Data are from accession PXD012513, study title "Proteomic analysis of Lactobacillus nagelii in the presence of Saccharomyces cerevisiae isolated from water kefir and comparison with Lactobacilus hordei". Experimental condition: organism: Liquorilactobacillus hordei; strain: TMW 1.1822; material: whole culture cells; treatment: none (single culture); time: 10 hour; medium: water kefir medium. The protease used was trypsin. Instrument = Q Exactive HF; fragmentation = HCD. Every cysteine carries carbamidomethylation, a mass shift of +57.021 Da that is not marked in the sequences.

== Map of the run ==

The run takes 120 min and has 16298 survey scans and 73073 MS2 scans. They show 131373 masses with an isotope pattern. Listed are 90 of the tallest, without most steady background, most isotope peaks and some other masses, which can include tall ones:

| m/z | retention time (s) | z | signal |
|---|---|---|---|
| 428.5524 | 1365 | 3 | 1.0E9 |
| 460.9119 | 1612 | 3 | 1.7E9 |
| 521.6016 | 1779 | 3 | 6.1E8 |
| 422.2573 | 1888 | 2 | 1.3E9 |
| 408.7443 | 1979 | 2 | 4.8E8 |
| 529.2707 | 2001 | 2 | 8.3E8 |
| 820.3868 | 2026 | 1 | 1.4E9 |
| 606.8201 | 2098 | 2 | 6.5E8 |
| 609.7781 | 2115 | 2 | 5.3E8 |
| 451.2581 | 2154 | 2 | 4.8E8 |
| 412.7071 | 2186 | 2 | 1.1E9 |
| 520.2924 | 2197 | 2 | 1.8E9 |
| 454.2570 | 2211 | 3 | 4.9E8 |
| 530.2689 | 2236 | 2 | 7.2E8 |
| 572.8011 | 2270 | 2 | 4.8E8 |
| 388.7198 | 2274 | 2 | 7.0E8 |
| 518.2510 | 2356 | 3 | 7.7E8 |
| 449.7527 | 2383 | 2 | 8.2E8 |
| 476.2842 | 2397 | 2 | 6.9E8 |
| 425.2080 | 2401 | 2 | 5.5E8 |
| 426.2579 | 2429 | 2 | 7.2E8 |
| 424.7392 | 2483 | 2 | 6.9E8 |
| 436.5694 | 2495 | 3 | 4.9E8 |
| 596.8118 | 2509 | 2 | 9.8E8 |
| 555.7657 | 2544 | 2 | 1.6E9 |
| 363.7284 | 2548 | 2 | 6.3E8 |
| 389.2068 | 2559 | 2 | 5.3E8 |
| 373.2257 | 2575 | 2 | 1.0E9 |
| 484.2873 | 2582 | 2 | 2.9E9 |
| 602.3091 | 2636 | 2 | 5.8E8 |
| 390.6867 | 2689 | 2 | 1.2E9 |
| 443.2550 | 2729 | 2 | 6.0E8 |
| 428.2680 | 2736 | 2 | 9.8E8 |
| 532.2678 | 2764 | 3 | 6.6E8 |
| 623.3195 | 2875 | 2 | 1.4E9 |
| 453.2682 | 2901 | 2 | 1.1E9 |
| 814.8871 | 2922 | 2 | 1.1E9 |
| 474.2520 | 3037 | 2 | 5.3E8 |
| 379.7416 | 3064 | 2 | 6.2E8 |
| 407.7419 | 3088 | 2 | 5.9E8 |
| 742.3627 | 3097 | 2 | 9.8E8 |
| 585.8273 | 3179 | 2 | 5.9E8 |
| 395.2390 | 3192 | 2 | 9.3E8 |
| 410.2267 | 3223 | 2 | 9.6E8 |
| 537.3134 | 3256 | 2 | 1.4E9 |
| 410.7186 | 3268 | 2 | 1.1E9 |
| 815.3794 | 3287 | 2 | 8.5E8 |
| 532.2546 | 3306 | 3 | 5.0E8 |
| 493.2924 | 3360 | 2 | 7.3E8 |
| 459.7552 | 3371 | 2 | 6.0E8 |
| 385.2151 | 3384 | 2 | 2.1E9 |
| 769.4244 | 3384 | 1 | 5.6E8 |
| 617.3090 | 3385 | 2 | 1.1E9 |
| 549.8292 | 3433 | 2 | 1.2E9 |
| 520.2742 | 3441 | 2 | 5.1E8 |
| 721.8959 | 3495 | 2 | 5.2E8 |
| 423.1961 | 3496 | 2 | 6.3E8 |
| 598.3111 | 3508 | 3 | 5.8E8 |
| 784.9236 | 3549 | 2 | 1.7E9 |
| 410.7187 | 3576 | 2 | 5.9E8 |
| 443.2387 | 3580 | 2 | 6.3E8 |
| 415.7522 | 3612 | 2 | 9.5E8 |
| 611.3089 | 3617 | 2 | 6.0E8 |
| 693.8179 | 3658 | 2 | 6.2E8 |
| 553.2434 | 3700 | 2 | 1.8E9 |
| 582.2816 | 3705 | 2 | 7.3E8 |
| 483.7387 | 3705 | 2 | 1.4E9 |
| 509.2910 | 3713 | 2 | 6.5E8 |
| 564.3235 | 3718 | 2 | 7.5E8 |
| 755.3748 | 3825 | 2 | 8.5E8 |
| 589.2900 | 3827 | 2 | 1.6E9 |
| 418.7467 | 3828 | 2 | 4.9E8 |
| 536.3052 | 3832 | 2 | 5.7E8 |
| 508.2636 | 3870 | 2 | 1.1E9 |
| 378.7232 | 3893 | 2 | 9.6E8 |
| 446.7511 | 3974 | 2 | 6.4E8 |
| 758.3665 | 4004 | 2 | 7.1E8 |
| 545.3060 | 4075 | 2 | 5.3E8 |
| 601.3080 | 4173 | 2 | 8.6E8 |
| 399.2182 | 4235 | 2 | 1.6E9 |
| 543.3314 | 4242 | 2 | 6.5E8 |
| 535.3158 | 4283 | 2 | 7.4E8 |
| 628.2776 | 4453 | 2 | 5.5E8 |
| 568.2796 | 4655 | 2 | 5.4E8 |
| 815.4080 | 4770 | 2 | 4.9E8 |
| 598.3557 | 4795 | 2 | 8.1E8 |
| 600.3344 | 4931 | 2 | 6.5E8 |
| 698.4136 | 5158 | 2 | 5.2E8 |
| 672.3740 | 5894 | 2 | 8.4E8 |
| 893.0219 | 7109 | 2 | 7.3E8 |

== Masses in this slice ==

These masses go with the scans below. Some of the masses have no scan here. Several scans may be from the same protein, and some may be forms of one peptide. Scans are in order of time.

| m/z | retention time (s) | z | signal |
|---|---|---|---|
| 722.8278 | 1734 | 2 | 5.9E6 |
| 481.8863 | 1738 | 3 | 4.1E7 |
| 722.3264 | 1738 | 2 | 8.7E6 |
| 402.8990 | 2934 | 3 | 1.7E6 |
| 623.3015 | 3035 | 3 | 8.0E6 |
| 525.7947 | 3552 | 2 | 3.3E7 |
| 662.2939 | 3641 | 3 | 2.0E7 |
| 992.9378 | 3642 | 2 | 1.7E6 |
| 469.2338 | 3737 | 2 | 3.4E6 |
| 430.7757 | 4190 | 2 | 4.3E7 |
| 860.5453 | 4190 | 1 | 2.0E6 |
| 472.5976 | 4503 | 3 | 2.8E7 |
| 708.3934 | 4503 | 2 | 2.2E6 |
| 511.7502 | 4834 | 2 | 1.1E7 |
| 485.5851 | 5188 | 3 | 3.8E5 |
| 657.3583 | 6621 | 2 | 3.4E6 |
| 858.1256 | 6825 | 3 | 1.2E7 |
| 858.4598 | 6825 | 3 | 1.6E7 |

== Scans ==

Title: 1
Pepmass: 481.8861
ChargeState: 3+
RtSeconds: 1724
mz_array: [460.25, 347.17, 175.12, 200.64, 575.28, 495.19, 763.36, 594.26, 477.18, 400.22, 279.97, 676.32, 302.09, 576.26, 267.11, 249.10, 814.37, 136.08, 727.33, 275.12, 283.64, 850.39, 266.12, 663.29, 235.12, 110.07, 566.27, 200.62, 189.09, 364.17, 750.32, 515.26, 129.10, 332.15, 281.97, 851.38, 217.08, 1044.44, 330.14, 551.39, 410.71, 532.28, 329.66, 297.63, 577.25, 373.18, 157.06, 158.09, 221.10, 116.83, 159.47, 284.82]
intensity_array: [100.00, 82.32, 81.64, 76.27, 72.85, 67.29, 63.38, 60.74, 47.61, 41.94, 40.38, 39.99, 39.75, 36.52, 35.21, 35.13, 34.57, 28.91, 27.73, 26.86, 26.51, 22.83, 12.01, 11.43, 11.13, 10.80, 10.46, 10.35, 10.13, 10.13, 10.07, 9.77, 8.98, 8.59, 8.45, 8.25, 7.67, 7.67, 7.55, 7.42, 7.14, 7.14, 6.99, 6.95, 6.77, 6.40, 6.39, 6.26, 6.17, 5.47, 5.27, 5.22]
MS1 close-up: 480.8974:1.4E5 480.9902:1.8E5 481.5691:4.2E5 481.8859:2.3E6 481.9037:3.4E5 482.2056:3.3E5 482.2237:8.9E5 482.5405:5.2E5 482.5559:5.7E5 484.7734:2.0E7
Assigned peaks: 175.12 = y(1) +R | 347.17 = y(3) +GD | 460.25 = y(4) +L | 575.28 = y(5) +D | 676.32 = y(6) +T | 763.36 = y(7) +S | 850.39 = y(8) +S | 267.11 = b(2) +EH | 495.19 = b(5) +GGN | 594.26 = b(6) +V | 297.63 = b(6)^2 | 158.09 = y(1)-NH3 | 330.14 = y(3)-NH3 | 329.66 = y(6)-H2O^2 | 373.18 = y(7)-H2O^2 | 249.10 = b(2)-H2O | 477.18 = b(5)-H2O | 576.26 = b(6)-H2O | 663.29 = b(7)-H2O | 332.15 = b(7)-H2O^2 | 750.32 = b(8)-H2O | 566.27 = a(6) | 189.09 = internal ST | 217.08 = internal TD | 110.07 = Imm-H
Suggested sequence: EHGGNVSSTDLGDR (confident)
Protein: UDP-N-acetylmuramate--L-alanine ligase (murC, A0A3S6QPZ9, Liquorilactobacillus hordei)

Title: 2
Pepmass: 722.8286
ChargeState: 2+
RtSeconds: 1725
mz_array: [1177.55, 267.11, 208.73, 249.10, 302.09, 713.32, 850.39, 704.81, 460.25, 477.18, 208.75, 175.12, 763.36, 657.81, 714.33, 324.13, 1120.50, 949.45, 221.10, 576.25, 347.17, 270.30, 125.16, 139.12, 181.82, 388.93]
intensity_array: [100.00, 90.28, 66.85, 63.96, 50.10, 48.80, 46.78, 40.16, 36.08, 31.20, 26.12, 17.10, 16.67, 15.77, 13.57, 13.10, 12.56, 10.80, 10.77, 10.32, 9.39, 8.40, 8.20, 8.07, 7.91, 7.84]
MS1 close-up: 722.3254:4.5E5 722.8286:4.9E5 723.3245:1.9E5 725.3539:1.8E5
Assigned peaks: 175.12 = y(1) +R | 347.17 = y(3) +GD | 460.25 = y(4) +L | 763.36 = y(7) +STD | 850.39 = y(8) +S | 949.45 = y(9) +V | 1120.50 = y(11) +GN | 1177.55 = y(12) +G | 657.81 = y(13)^2 +H | 267.11 = b(2) +EH | 324.13 = b(3) +G | 249.10 = b(2)-H2O | 477.18 = b(5)-H2O | 576.25 = b(6)-H2O | 713.32 = parent-H2O^2
Suggested sequence: EHGGNVSSTDLGDR with an M+1 precursor (confident)
Protein: UDP-N-acetylmuramate--L-alanine ligase (murC, A0A3S6QPZ9, Liquorilactobacillus hordei)

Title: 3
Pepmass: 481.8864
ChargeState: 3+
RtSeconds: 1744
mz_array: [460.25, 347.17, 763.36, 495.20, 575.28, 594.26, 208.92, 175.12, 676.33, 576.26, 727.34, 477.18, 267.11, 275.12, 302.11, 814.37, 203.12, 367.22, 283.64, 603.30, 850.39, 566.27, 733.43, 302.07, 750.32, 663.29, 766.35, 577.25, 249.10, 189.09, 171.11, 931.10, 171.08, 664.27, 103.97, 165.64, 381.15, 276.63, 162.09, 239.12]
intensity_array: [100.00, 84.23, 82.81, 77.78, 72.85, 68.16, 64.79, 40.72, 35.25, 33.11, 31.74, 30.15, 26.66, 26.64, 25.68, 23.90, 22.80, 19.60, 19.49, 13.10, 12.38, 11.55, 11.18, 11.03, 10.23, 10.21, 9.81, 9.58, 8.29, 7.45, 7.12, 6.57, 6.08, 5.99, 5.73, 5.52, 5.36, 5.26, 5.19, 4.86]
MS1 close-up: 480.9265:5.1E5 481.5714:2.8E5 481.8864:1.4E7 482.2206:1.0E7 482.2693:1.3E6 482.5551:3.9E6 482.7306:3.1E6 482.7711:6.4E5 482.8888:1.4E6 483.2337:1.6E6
The same precursor as scan 1 and at about the same time. Shared peaks include scan 1's b(6), y(1), y(3), y(4), y(5), y(6), y(7) and y(8).
Assigned peaks: 175.12 = y(1) +R | 347.17 = y(3) +GD | 460.25 = y(4) +L | 575.28 = y(5) +D | 676.33 = y(6) +T | 763.36 = y(7) +S | 850.39 = y(8) +S | 267.11 = b(2) +EH | 495.20 = b(5) +GGN | 594.26 = b(6) +V | 249.10 = b(2)-H2O | 477.18 = b(5)-H2O | 663.29 = b(7)-H2O | 664.27 = b(7)-NH3 | 750.32 = b(8)-H2O | 566.27 = a(6) | 171.08 = internal ST-H2O | 171.11 = internal LG | 189.09 = internal ST
Suggested sequence: EHGGNVSSTDLGDR (confident)
Protein: UDP-N-acetylmuramate--L-alanine ligase (murC, A0A3S6QPZ9, Liquorilactobacillus hordei)

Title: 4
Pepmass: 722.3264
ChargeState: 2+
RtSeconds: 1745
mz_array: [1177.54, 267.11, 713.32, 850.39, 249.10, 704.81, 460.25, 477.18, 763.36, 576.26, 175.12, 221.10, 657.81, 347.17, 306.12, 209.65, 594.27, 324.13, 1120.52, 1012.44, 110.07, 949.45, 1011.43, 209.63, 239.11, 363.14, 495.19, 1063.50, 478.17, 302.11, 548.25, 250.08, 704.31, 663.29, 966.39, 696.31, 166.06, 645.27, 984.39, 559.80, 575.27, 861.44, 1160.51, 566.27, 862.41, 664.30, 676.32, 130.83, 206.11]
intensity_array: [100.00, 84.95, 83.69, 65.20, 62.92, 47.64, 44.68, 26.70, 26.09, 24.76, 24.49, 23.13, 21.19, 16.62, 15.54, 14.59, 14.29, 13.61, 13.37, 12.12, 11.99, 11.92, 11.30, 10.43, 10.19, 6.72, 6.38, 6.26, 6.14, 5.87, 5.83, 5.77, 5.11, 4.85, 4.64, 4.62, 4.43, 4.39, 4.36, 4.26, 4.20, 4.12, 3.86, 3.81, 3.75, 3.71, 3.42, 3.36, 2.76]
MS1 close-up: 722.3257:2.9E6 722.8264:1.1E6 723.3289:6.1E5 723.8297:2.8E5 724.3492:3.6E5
Same neutral mass as scan 3, in a different charge state and at about the same time. Recurring here: that scan's b(6), y(1), y(3), y(4), y(5), y(6), y(7) and y(8).
Assigned peaks: 175.12 = y(1) +R | 347.17 = y(3) +GD | 460.25 = y(4) +L | 575.27 = y(5) +D | 676.32 = y(6) +T | 763.36 = y(7) +S | 850.39 = y(8) +S | 949.45 = y(9) +V | 1063.50 = y(10) +N | 1120.52 = y(11) +G | 1177.54 = y(12) +G | 657.81 = y(13)^2 +H | 267.11 = b(2) +EH | 324.13 = b(3) +G | 495.19 = b(5) +GN | 594.27 = b(6) +V | 984.39 = b(10) | 1160.51 = y(12)-NH3 | 249.10 = b(2)-H2O | 306.12 = b(3)-H2O | 363.14 = b(4)-H2O | 477.18 = b(5)-H2O | 478.17 = b(5)-NH3 | 576.26 = b(6)-H2O | 663.29 = b(7)-H2O | 966.39 = b(10)-H2O | 239.11 = a(2) | 566.27 = a(6) | 713.32 = parent-H2O^2 | 110.07 = Imm-H
Suggested sequence: EHGGNVSSTDLGDR (confident)
Protein: UDP-N-acetylmuramate--L-alanine ligase (murC, A0A3S6QPZ9, Liquorilactobacillus hordei)

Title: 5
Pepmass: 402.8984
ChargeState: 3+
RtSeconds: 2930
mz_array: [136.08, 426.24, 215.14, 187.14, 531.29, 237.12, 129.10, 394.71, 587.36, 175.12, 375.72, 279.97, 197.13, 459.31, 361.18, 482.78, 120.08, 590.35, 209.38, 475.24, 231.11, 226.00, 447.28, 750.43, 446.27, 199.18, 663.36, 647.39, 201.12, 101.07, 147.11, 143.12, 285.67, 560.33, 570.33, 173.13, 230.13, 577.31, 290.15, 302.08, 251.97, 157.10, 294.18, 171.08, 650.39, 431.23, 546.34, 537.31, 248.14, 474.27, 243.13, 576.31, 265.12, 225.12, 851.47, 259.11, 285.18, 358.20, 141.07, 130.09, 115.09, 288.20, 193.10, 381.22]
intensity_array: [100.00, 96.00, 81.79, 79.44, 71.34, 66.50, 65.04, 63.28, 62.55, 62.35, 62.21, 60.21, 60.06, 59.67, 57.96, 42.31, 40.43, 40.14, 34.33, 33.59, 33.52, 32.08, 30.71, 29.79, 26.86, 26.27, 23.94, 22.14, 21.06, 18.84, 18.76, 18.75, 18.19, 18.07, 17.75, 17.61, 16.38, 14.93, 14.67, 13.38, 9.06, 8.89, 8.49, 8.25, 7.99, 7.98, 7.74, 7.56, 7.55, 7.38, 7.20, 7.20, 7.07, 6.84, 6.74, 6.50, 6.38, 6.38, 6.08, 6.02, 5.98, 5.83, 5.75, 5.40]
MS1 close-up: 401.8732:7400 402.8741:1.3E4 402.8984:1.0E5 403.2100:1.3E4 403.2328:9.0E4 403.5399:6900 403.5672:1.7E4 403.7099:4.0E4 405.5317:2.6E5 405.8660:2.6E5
Assigned peaks: 175.12 = y(1) +R | 459.31 = y(4) +GVK | 587.36 = y(5) +Q | 294.18 = y(5)^2 | 750.43 = y(6) +Y | 375.72 = y(6)^2 | 851.47 = y(7) +T | 426.24 = y(7)^2 | 482.78 = y(8)^2 +L | 243.13 = b(2) +EL | 570.33 = y(5)-NH3 | 285.67 = y(5)-NH3^2 | 474.27 = y(8)-NH3^2 | 225.12 = b(2)-H2O | 215.14 = a(2) | 101.07 = Imm-Q | 136.08 = Imm-Y
Suggested sequence: ELLTYQGVKR (confident)
Protein: UDP-N-acetylmuramate--L-alanine ligase (murC, A0A3S6QPZ9, Liquorilactobacillus hordei)

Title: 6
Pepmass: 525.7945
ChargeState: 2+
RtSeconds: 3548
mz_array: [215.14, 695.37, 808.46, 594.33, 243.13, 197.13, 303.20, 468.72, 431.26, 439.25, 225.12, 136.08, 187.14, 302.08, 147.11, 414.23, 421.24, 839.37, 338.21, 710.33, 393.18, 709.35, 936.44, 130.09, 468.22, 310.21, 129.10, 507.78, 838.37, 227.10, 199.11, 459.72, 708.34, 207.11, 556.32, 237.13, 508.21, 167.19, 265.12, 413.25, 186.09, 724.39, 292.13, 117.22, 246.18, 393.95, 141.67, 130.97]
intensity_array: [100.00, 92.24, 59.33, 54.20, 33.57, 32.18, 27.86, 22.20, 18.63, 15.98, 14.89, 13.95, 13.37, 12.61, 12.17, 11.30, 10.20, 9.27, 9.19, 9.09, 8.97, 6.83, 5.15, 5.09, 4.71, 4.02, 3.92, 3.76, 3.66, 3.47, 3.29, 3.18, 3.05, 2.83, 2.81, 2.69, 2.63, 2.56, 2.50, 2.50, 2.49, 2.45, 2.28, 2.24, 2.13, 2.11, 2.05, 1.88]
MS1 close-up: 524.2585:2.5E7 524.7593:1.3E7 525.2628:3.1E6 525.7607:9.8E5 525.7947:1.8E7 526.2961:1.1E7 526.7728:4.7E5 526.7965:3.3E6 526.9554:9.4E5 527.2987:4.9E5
Relative to scan 5, the neutral mass is about 156.10 Da lighter. Shared peaks include scan 5's b(2). Moved by the same mass: scan 5's y(4) to 303.20 (y(3) here), y(5) to 431.26 (y(4) here), y(6) to 594.33 (y(5) here), y(7) to 695.37 (y(6) here).
Assigned peaks: 147.11 = y(1) +K | 246.18 = y(2) +V | 303.20 = y(3) +G | 431.26 = y(4) +Q | 594.33 = y(5) +Y | 695.37 = y(6) +T | 808.46 = y(7) +L | 243.13 = b(2) +EL | 129.10 = y(1)-H2O | 130.09 = y(1)-NH3 | 413.25 = y(4)-H2O | 414.23 = y(4)-NH3 | 225.12 = b(2)-H2O | 338.21 = b(3)-H2O | 439.25 = b(4)-H2O | 215.14 = a(2) | 186.09 = internal QG | 265.12 = internal TY | 292.13 = internal YQ | 136.08 = Imm-Y
Suggested sequence: ELLTYQGVK (confident)
Protein: UDP-N-acetylmuramate--L-alanine ligase (murC, A0A3S6QPZ9, Liquorilactobacillus hordei)

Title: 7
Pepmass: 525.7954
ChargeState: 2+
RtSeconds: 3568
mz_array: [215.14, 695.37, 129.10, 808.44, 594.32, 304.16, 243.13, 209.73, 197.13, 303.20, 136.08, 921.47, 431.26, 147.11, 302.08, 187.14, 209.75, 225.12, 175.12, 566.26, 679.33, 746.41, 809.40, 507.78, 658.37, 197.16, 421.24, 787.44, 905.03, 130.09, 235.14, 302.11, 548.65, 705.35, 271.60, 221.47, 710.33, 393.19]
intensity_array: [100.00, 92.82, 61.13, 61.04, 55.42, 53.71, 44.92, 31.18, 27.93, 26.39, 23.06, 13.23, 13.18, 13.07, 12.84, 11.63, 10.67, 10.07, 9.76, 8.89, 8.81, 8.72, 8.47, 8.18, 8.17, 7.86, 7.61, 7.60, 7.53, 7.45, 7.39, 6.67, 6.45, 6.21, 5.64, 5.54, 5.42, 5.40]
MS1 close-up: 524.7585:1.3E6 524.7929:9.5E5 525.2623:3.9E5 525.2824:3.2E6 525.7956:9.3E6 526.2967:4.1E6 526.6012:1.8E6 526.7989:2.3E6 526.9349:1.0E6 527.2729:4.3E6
Same precursor as scan 6 and at about the same time. Shared peaks include that scan's b(2), y(1), y(3), y(4), y(5) and y(6).
Assigned peaks: 147.11 = y(1) +K | 303.20 = y(3) +GV | 431.26 = y(4) +Q | 594.32 = y(5) +Y | 695.37 = y(6) +T | 243.13 = b(2) +EL | 129.10 = y(1)-H2O | 130.09 = y(1)-NH3 | 225.12 = b(2)-H2O | 215.14 = a(2) | 136.08 = Imm-Y
Suggested sequence: ELLTYQGVK (confident)
Protein: UDP-N-acetylmuramate--L-alanine ligase (murC, A0A3S6QPZ9, Liquorilactobacillus hordei)

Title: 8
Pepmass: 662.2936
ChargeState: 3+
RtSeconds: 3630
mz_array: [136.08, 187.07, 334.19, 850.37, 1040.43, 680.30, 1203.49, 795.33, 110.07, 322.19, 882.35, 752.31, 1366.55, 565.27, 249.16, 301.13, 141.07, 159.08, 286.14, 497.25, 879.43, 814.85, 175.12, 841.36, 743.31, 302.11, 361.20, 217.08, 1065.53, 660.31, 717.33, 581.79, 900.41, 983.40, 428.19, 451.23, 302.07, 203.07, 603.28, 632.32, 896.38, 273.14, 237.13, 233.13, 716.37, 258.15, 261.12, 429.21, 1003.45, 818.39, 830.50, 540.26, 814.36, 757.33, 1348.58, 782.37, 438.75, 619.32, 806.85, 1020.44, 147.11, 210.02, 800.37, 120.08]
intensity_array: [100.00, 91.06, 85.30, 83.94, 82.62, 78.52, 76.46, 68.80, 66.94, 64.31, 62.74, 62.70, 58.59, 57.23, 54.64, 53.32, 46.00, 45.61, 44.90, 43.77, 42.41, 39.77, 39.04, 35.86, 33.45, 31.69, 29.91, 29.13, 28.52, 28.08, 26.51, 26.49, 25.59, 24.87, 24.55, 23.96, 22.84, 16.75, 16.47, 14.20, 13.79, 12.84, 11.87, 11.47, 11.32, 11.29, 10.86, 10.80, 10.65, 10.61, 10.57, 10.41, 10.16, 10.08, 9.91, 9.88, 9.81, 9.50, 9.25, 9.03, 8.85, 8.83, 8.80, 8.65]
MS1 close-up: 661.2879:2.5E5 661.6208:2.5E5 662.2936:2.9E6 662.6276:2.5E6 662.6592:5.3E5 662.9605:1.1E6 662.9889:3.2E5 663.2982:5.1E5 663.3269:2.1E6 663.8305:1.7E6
Assigned peaks: 175.12 = y(1) +R | 322.19 = y(2) +F | 451.23 = y(3) +E | 565.27 = y(4) +N | 680.30 = y(5) +D | 795.33 = y(6) +D | 882.35 = y(7) +S | 983.40 = y(8) +T | 1040.43 = y(9) +G | 1203.49 = y(10) +Y | 1366.55 = y(11) +Y | 752.31 = y(12)^2 +H | 850.37 = y(14)^2 +PV | 187.07 = b(2) +AD | 286.14 = b(3) +V | 619.32 = b(6) +PVH | 782.37 = b(7) +Y | 743.31 = y(12)-H2O^2 | 841.36 = y(14)-H2O^2 | 159.08 = a(2) | 258.15 = a(3) | 203.07 = internal SD | 237.13 = internal VH | 273.14 = internal HY-CO | 301.13 = internal HY | 334.19 = internal PVH | 497.25 = internal PVHY | 660.31 = internal PVHYY | 110.07 = Imm-H | 120.08 = Imm-F | 136.08 = Imm-Y
Suggested sequence: ADVPVHYYGTSDDNEFR (confident)
Protein: UDP-N-acetylmuramate--L-alanine ligase (murC, A0A3S6QPZ9, Liquorilactobacillus hordei)

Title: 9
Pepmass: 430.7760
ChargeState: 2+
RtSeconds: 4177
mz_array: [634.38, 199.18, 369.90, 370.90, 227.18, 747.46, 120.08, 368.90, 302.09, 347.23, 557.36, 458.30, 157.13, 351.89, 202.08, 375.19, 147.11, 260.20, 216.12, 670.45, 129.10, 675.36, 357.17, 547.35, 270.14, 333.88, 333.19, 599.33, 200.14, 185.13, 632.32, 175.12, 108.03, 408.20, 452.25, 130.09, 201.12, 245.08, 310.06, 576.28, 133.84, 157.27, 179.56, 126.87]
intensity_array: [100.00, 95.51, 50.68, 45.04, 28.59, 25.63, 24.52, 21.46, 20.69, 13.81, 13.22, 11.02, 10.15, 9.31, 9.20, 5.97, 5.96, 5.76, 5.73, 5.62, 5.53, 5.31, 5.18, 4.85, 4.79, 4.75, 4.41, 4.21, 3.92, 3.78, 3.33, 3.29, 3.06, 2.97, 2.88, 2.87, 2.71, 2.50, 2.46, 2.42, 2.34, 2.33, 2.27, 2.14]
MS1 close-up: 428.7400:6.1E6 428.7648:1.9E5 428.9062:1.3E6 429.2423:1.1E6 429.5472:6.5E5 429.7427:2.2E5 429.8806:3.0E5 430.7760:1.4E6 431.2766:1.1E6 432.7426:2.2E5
Assigned peaks: 147.11 = y(1) +K | 260.20 = y(2) +L | 347.23 = y(3) +S | 547.35 = y(5) +SL | 634.38 = y(6) +S | 747.46 = y(7) +L | 227.18 = b(2) +LL | 129.10 = y(1)-H2O | 130.09 = y(1)-NH3 | 199.18 = a(2) | 201.12 = internal LS | 375.19 = internal SSLS
Suggested sequence: LLSSLSLK (confident)
Protein: UDP-N-acetylmuramate--L-alanine ligase (murC, A0A3S6QPZ9, Liquorilactobacillus hordei)

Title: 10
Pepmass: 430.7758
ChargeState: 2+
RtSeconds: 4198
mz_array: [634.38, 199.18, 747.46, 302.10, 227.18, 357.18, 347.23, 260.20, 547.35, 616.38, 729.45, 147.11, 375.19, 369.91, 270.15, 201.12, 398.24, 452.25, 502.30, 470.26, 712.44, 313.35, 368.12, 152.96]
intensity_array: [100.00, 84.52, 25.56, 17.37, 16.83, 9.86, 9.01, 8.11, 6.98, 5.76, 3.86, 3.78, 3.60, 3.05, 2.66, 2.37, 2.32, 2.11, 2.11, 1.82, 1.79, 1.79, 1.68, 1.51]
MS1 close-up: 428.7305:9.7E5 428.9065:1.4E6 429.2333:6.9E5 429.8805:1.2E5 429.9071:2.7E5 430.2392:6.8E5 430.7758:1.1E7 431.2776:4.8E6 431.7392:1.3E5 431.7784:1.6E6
Same precursor as scan 9 and at about the same time. Shared peaks include that scan's b(2), y(1), y(2), y(3), y(5), y(6) and y(7).
Assigned peaks: 147.11 = y(1) +K | 260.20 = y(2) +L | 347.23 = y(3) +S | 547.35 = y(5) +SL | 634.38 = y(6) +S | 747.46 = y(7) +L | 227.18 = b(2) +LL | 729.45 = y(7)-H2O | 199.18 = a(2) | 201.12 = internal LS | 375.19 = internal SSLS
Suggested sequence: LLSSLSLK (confident)
Protein: UDP-N-acetylmuramate--L-alanine ligase (murC, A0A3S6QPZ9, Liquorilactobacillus hordei)

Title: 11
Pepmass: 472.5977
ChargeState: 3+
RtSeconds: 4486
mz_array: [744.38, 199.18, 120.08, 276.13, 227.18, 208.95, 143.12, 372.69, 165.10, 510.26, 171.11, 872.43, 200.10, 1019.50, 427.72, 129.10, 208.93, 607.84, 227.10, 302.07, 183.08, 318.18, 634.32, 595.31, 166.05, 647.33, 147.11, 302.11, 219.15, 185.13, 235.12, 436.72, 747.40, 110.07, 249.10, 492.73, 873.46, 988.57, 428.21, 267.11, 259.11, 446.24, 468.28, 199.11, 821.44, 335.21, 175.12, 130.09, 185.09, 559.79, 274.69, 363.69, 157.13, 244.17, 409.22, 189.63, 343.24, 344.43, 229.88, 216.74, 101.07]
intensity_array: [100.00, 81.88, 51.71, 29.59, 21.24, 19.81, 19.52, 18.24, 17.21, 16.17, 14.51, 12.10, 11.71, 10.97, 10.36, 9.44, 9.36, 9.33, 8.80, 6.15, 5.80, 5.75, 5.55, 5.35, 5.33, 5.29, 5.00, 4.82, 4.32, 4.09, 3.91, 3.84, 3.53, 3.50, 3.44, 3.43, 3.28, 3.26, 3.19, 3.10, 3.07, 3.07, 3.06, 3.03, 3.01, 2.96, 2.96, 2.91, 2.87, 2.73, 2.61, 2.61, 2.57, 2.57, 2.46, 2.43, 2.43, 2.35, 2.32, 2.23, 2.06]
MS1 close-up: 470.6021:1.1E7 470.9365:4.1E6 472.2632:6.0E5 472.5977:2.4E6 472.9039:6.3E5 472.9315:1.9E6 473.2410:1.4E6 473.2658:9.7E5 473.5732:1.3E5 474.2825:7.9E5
Assigned peaks: 175.12 = y(1) +R | 409.22 = y(3) +FS | 510.26 = y(4) +T | 647.33 = y(5) +H | 744.38 = y(6) +P | 372.69 = y(6)^2 | 872.43 = y(7) +Q | 436.72 = y(7)^2 | 1019.50 = y(8) +F | 559.79 = y(9)^2 +V | 595.31 = y(10)^2 +A | 227.18 = b(2) +II | 363.69 = y(6)-H2O^2 | 427.72 = y(7)-H2O^2 | 428.21 = y(7)-NH3^2 | 199.18 = a(2) | 143.12 = internal AV-CO | 157.13 = internal IA-CO | 171.11 = internal AV | 185.13 = internal IA | 235.12 = internal PH | 276.13 = internal FQ | 318.18 = internal AVF | 446.24 = internal AVFQ | 101.07 = Imm-Q | 110.07 = Imm-H | 120.08 = Imm-F
Suggested sequence: IIAVFQPHTFSR (confident)
Protein: UDP-N-acetylmuramate--L-alanine ligase (murC, A0A3S6QPZ9, Liquorilactobacillus hordei)

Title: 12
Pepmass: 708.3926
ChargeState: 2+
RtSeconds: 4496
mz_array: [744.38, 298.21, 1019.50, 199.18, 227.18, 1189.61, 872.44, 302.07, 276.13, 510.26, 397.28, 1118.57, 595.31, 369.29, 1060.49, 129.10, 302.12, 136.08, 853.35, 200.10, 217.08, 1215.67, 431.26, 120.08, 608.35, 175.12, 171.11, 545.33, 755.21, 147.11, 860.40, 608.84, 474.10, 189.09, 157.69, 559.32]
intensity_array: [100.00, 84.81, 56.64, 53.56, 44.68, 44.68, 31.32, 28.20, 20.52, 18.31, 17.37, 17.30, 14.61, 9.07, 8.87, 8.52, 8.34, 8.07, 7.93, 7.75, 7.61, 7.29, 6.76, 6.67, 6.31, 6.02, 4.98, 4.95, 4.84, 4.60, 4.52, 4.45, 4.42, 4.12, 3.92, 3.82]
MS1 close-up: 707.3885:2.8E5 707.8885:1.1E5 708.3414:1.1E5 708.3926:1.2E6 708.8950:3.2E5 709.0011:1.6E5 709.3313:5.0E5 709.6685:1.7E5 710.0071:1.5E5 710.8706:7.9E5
The same neutral mass as scan 11, in a different charge state and at about the same time. Recurring here: that scan's b(2), y(1), y(4), y(6), y(7), y(8) and y(10)^2.
Assigned peaks: 175.12 = y(1) +R | 510.26 = y(4) +TFS | 744.38 = y(6) +PH | 872.44 = y(7) +Q | 1019.50 = y(8) +F | 1118.57 = y(9) +V | 1189.61 = y(10) +A | 595.31 = y(10)^2 | 227.18 = b(2) +II | 298.21 = b(3) +A | 397.28 = b(4) +V | 199.18 = a(2) | 369.29 = a(4) | 171.11 = internal AV | 276.13 = internal FQ | 431.26 = internal IAVF | 120.08 = Imm-F
Suggested sequence: IIAVFQPHTFSR (confident)
Protein: UDP-N-acetylmuramate--L-alanine ligase (murC, A0A3S6QPZ9, Liquorilactobacillus hordei)

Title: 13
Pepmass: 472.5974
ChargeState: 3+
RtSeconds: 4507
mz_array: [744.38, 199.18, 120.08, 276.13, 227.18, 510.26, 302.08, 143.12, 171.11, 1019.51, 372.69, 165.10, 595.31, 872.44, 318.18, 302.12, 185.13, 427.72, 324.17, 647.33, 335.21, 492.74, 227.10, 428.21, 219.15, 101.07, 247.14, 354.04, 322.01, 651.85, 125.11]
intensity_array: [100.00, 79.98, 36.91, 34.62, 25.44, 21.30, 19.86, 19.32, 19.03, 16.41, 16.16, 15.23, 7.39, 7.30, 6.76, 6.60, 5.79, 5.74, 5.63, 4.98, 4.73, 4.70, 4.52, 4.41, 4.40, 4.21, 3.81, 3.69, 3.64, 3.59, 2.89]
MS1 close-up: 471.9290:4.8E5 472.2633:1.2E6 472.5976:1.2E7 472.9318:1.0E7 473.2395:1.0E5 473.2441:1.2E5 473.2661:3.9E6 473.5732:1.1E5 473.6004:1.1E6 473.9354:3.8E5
The same neutral mass as scan 12, at another charge and at about the same time. Shared peaks include that scan's b(2), y(4), y(6), y(7), y(8) and y(10)^2.
Assigned peaks: 510.26 = y(4) | 647.33 = y(5) +H | 324.17 = y(5)^2 | 744.38 = y(6) +P | 372.69 = y(6)^2 | 872.44 = y(7) +Q | 1019.51 = y(8) +F | 595.31 = y(10)^2 +AV | 651.85 = y(11)^2 +I | 227.18 = b(2) +II | 427.72 = y(7)-H2O^2 | 428.21 = y(7)-NH3^2 | 199.18 = a(2) | 143.12 = internal AV-CO | 171.11 = internal AV | 185.13 = internal IA | 219.15 = internal VF-CO | 247.14 = internal VF | 276.13 = internal FQ | 318.18 = internal AVF | 101.07 = Imm-Q | 120.08 = Imm-F
Suggested sequence: IIAVFQPHTFSR (confident)
Protein: UDP-N-acetylmuramate--L-alanine ligase (murC, A0A3S6QPZ9, Liquorilactobacillus hordei)

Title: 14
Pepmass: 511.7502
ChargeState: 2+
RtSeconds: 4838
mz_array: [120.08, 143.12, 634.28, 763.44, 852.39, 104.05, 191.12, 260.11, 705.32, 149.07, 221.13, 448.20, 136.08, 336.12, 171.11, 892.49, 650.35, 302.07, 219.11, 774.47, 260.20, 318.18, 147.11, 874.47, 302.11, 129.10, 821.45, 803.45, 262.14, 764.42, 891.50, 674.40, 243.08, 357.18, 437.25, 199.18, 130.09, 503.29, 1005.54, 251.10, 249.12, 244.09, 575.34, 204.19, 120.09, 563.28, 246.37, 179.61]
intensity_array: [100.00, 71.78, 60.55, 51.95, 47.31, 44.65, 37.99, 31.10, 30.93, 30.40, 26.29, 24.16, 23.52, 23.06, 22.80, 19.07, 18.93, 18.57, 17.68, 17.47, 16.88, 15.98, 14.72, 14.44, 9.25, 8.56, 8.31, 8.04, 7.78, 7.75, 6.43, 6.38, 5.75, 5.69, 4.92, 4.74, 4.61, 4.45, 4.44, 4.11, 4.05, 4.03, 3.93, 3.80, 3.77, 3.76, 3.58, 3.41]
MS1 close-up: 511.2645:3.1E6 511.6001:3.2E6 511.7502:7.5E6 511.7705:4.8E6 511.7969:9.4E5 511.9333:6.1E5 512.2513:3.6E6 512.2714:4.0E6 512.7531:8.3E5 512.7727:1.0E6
Assigned peaks: 147.11 = y(1) +K | 262.14 = y(2) +D | 448.20 = y(4) +GE | 634.28 = y(5) +W | 705.32 = y(6) +A | 852.39 = y(7) +F | 171.11 = b(2) +GI | 318.18 = b(3) +F | 129.10 = y(1)-H2O | 130.09 = y(1)-NH3 | 143.12 = a(2) | 191.12 = internal FA-CO | 219.11 = internal FA | 120.08 = Imm-F
Suggested sequence: GIFAWGEDK (confident)
Protein: UDP-N-acetylmuramate--L-alanine ligase (murC, A0A3S6QPZ9, Liquorilactobacillus hordei)

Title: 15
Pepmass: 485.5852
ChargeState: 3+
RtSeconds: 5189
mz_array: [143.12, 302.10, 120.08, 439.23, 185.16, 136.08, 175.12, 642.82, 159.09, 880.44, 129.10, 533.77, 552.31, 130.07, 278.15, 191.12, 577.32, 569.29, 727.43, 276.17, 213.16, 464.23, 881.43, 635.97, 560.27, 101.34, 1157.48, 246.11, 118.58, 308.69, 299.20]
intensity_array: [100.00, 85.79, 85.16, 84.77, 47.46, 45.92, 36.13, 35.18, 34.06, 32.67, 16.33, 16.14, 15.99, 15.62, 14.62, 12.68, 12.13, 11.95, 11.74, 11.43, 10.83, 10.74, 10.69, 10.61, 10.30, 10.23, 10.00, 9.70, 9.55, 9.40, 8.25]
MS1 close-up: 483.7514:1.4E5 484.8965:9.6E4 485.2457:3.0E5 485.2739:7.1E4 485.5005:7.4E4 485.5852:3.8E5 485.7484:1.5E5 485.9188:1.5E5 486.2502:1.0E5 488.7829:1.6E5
Assigned peaks: 175.12 = y(1) +R | 880.44 = y(7) | 533.77 = y(8)^2 +W | 569.29 = y(9)^2 +A | 642.82 = y(10)^2 +F | 560.27 = y(9)-H2O^2 | 143.12 = a(2) | 302.10 = internal GED | 120.08 = Imm-F | 136.08 = Imm-Y | 159.09 = Imm-W
Suggested sequence: GIFAWGEDKYLR (probable)
Protein: UDP-N-acetylmuramate--L-alanine ligase (murC, A0A3S6QPZ9, Liquorilactobacillus hordei)

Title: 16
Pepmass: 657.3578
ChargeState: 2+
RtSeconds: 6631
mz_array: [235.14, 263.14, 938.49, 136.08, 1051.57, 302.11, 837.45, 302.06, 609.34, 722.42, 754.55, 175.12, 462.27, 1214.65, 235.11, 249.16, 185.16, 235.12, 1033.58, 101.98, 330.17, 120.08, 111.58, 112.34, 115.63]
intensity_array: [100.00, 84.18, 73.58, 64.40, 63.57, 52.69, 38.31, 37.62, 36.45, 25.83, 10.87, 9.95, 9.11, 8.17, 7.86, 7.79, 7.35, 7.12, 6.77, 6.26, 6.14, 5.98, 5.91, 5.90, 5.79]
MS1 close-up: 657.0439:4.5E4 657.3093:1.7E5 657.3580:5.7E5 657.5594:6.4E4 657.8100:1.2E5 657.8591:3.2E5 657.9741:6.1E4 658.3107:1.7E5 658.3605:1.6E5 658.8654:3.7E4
Assigned peaks: 175.12 = y(1) +R | 462.27 = y(4) +SSI | 609.34 = y(5) +F | 722.42 = y(6) +I | 837.45 = y(7) +D | 938.49 = y(8) +T | 1051.57 = y(9) +L | 1214.65 = y(10) +Y | 263.14 = b(2) +VY | 1033.58 = y(9)-H2O | 235.14 = a(2) | 235.11 = internal FS | 330.17 = internal LTD | 120.08 = Imm-F | 136.08 = Imm-Y
Suggested sequence: VYLTDIFSSIR (confident)
Protein: UDP-N-acetylmuramate--L-alanine ligase (murC, A0A3S6QPZ9, Liquorilactobacillus hordei)

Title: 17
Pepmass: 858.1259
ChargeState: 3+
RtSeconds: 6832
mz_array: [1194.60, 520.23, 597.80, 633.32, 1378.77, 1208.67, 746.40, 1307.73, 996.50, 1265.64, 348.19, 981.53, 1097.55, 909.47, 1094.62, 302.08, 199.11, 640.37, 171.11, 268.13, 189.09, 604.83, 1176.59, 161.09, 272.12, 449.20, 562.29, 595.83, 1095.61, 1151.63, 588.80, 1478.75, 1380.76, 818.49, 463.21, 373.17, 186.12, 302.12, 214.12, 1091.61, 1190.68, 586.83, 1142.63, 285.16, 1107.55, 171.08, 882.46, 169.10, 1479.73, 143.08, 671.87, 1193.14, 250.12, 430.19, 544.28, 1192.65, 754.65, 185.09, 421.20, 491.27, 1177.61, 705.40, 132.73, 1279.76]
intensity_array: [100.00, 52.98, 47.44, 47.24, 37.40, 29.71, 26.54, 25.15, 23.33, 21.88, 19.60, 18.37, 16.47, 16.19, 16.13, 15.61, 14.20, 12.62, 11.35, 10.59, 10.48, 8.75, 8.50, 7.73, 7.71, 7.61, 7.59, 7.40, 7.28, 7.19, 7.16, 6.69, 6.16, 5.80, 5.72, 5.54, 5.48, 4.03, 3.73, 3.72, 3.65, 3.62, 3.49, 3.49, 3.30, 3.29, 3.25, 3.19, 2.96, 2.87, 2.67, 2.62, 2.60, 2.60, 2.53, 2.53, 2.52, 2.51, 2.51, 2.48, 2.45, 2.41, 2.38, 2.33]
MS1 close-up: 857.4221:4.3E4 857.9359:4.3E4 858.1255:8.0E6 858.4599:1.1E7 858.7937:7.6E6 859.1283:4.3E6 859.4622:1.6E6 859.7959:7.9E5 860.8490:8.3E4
Assigned peaks: 348.19 = y(4) | 463.21 = y(5) +D | 520.23 = y(6) +G | 633.32 = y(7) +I | 746.40 = y(8) +L | 909.47 = y(9) +Y | 996.50 = y(10) +S | 1097.55 = y(11) +T | 1194.60 = y(12) +P | 597.80 = y(12)^2 | 1265.64 = y(13) +A | 1478.75 = y(16) +GGV | 1192.65 = y(25)^2 | 189.09 = b(2) +TS | 882.46 = b(9) | 981.53 = b(10) +V | 491.27 = b(10)^2 | 1094.62 = b(11) +L | 1151.63 = b(12) +G | 1208.67 = b(13) +G | 604.83 = b(13)^2 | 1307.73 = b(14) +V | 1378.77 = b(15) +A | 186.12 = y(2)-H2O | 1176.59 = y(12)-H2O | 588.80 = y(12)-H2O^2 | 171.08 = b(2)-H2O | 272.12 = b(3)-H2O | 373.17 = b(4)-H2O | 430.19 = b(5)-H2O | 595.83 = b(13)-H2O^2 | 161.09 = a(2) | 169.10 = internal AP | 171.11 = internal GL | 199.11 = internal PT | 214.12 = internal GGV | 285.16 = internal GGVA | 449.20 = internal PTSY | 562.29 = internal PTSYL
Suggested sequence: TSTTGLLAHVLGGVAPTSYLIGDGSGK (confident)
Protein: UDP-N-acetylmuramate--L-alanine ligase (murC, A0A3S6QPZ9, Liquorilactobacillus hordei)

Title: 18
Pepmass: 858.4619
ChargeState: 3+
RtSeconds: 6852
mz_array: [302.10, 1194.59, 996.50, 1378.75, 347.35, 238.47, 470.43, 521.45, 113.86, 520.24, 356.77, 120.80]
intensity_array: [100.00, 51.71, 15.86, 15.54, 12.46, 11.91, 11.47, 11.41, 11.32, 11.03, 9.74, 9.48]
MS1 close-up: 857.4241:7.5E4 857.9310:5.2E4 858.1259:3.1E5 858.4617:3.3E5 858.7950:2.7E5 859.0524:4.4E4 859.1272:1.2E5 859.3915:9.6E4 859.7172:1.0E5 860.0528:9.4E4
Assigned peaks: 520.24 = y(6) | 996.50 = y(10) | 1194.59 = y(12) +PT | 1378.75 = b(15)
Suggested sequence: TSTTGLLAHVLGGVAPTSYLIGDGSGK with an M+1 precursor (possible)
Protein: UDP-N-acetylmuramate--L-alanine ligase (murC, A0A3S6QPZ9, Liquorilactobacillus hordei), if the peptide is right

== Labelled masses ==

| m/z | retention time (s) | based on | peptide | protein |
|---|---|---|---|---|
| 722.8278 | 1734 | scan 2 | EHGGNVSSTDLGDR with an M+1 precursor | murC |
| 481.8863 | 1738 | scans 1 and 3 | EHGGNVSSTDLGDR | murC |
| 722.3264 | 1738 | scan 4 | EHGGNVSSTDLGDR | murC |
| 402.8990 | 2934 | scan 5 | ELLTYQGVKR | murC |
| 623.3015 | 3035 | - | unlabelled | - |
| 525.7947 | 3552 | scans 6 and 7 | ELLTYQGVK | murC |
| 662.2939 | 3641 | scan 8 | ADVPVHYYGTSDDNEFR | murC |
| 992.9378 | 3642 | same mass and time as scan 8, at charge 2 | ADVPVHYYGTSDDNEFR | murC |
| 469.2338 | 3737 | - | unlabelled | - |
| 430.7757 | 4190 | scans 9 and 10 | LLSSLSLK | murC |
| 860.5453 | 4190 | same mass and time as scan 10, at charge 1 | LLSSLSLK | murC |
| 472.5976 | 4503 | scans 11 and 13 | IIAVFQPHTFSR | murC |
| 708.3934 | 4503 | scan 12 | IIAVFQPHTFSR | murC |
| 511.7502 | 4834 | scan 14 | GIFAWGEDK | murC |
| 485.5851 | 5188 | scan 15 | GIFAWGEDKYLR | murC |
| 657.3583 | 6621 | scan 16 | VYLTDIFSSIR | murC |
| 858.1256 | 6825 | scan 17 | TSTTGLLAHVLGGVAPTSYLIGDGSGK | murC |
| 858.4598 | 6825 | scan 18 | TSTTGLLAHVLGGVAPTSYLIGDGSGK with an M+1 precursor (uncertain) | murC, if the peptide is right |

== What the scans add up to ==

- Scans 1, 2, 3, 4, 5, 6, 7, 8, 9, 10, 11, 12, 13, 14, 15, 16 and 17: 10 peptides of UDP-N-acetylmuramate--L-alanine ligase (murC, A0A3S6QPZ9, Liquorilactobacillus hordei). These scans cover residues 116-142, 202-213, 217-233, 291-300, 339-350, 368-392 and 434-441 of its 443 residues. Scan 18 may belong here too.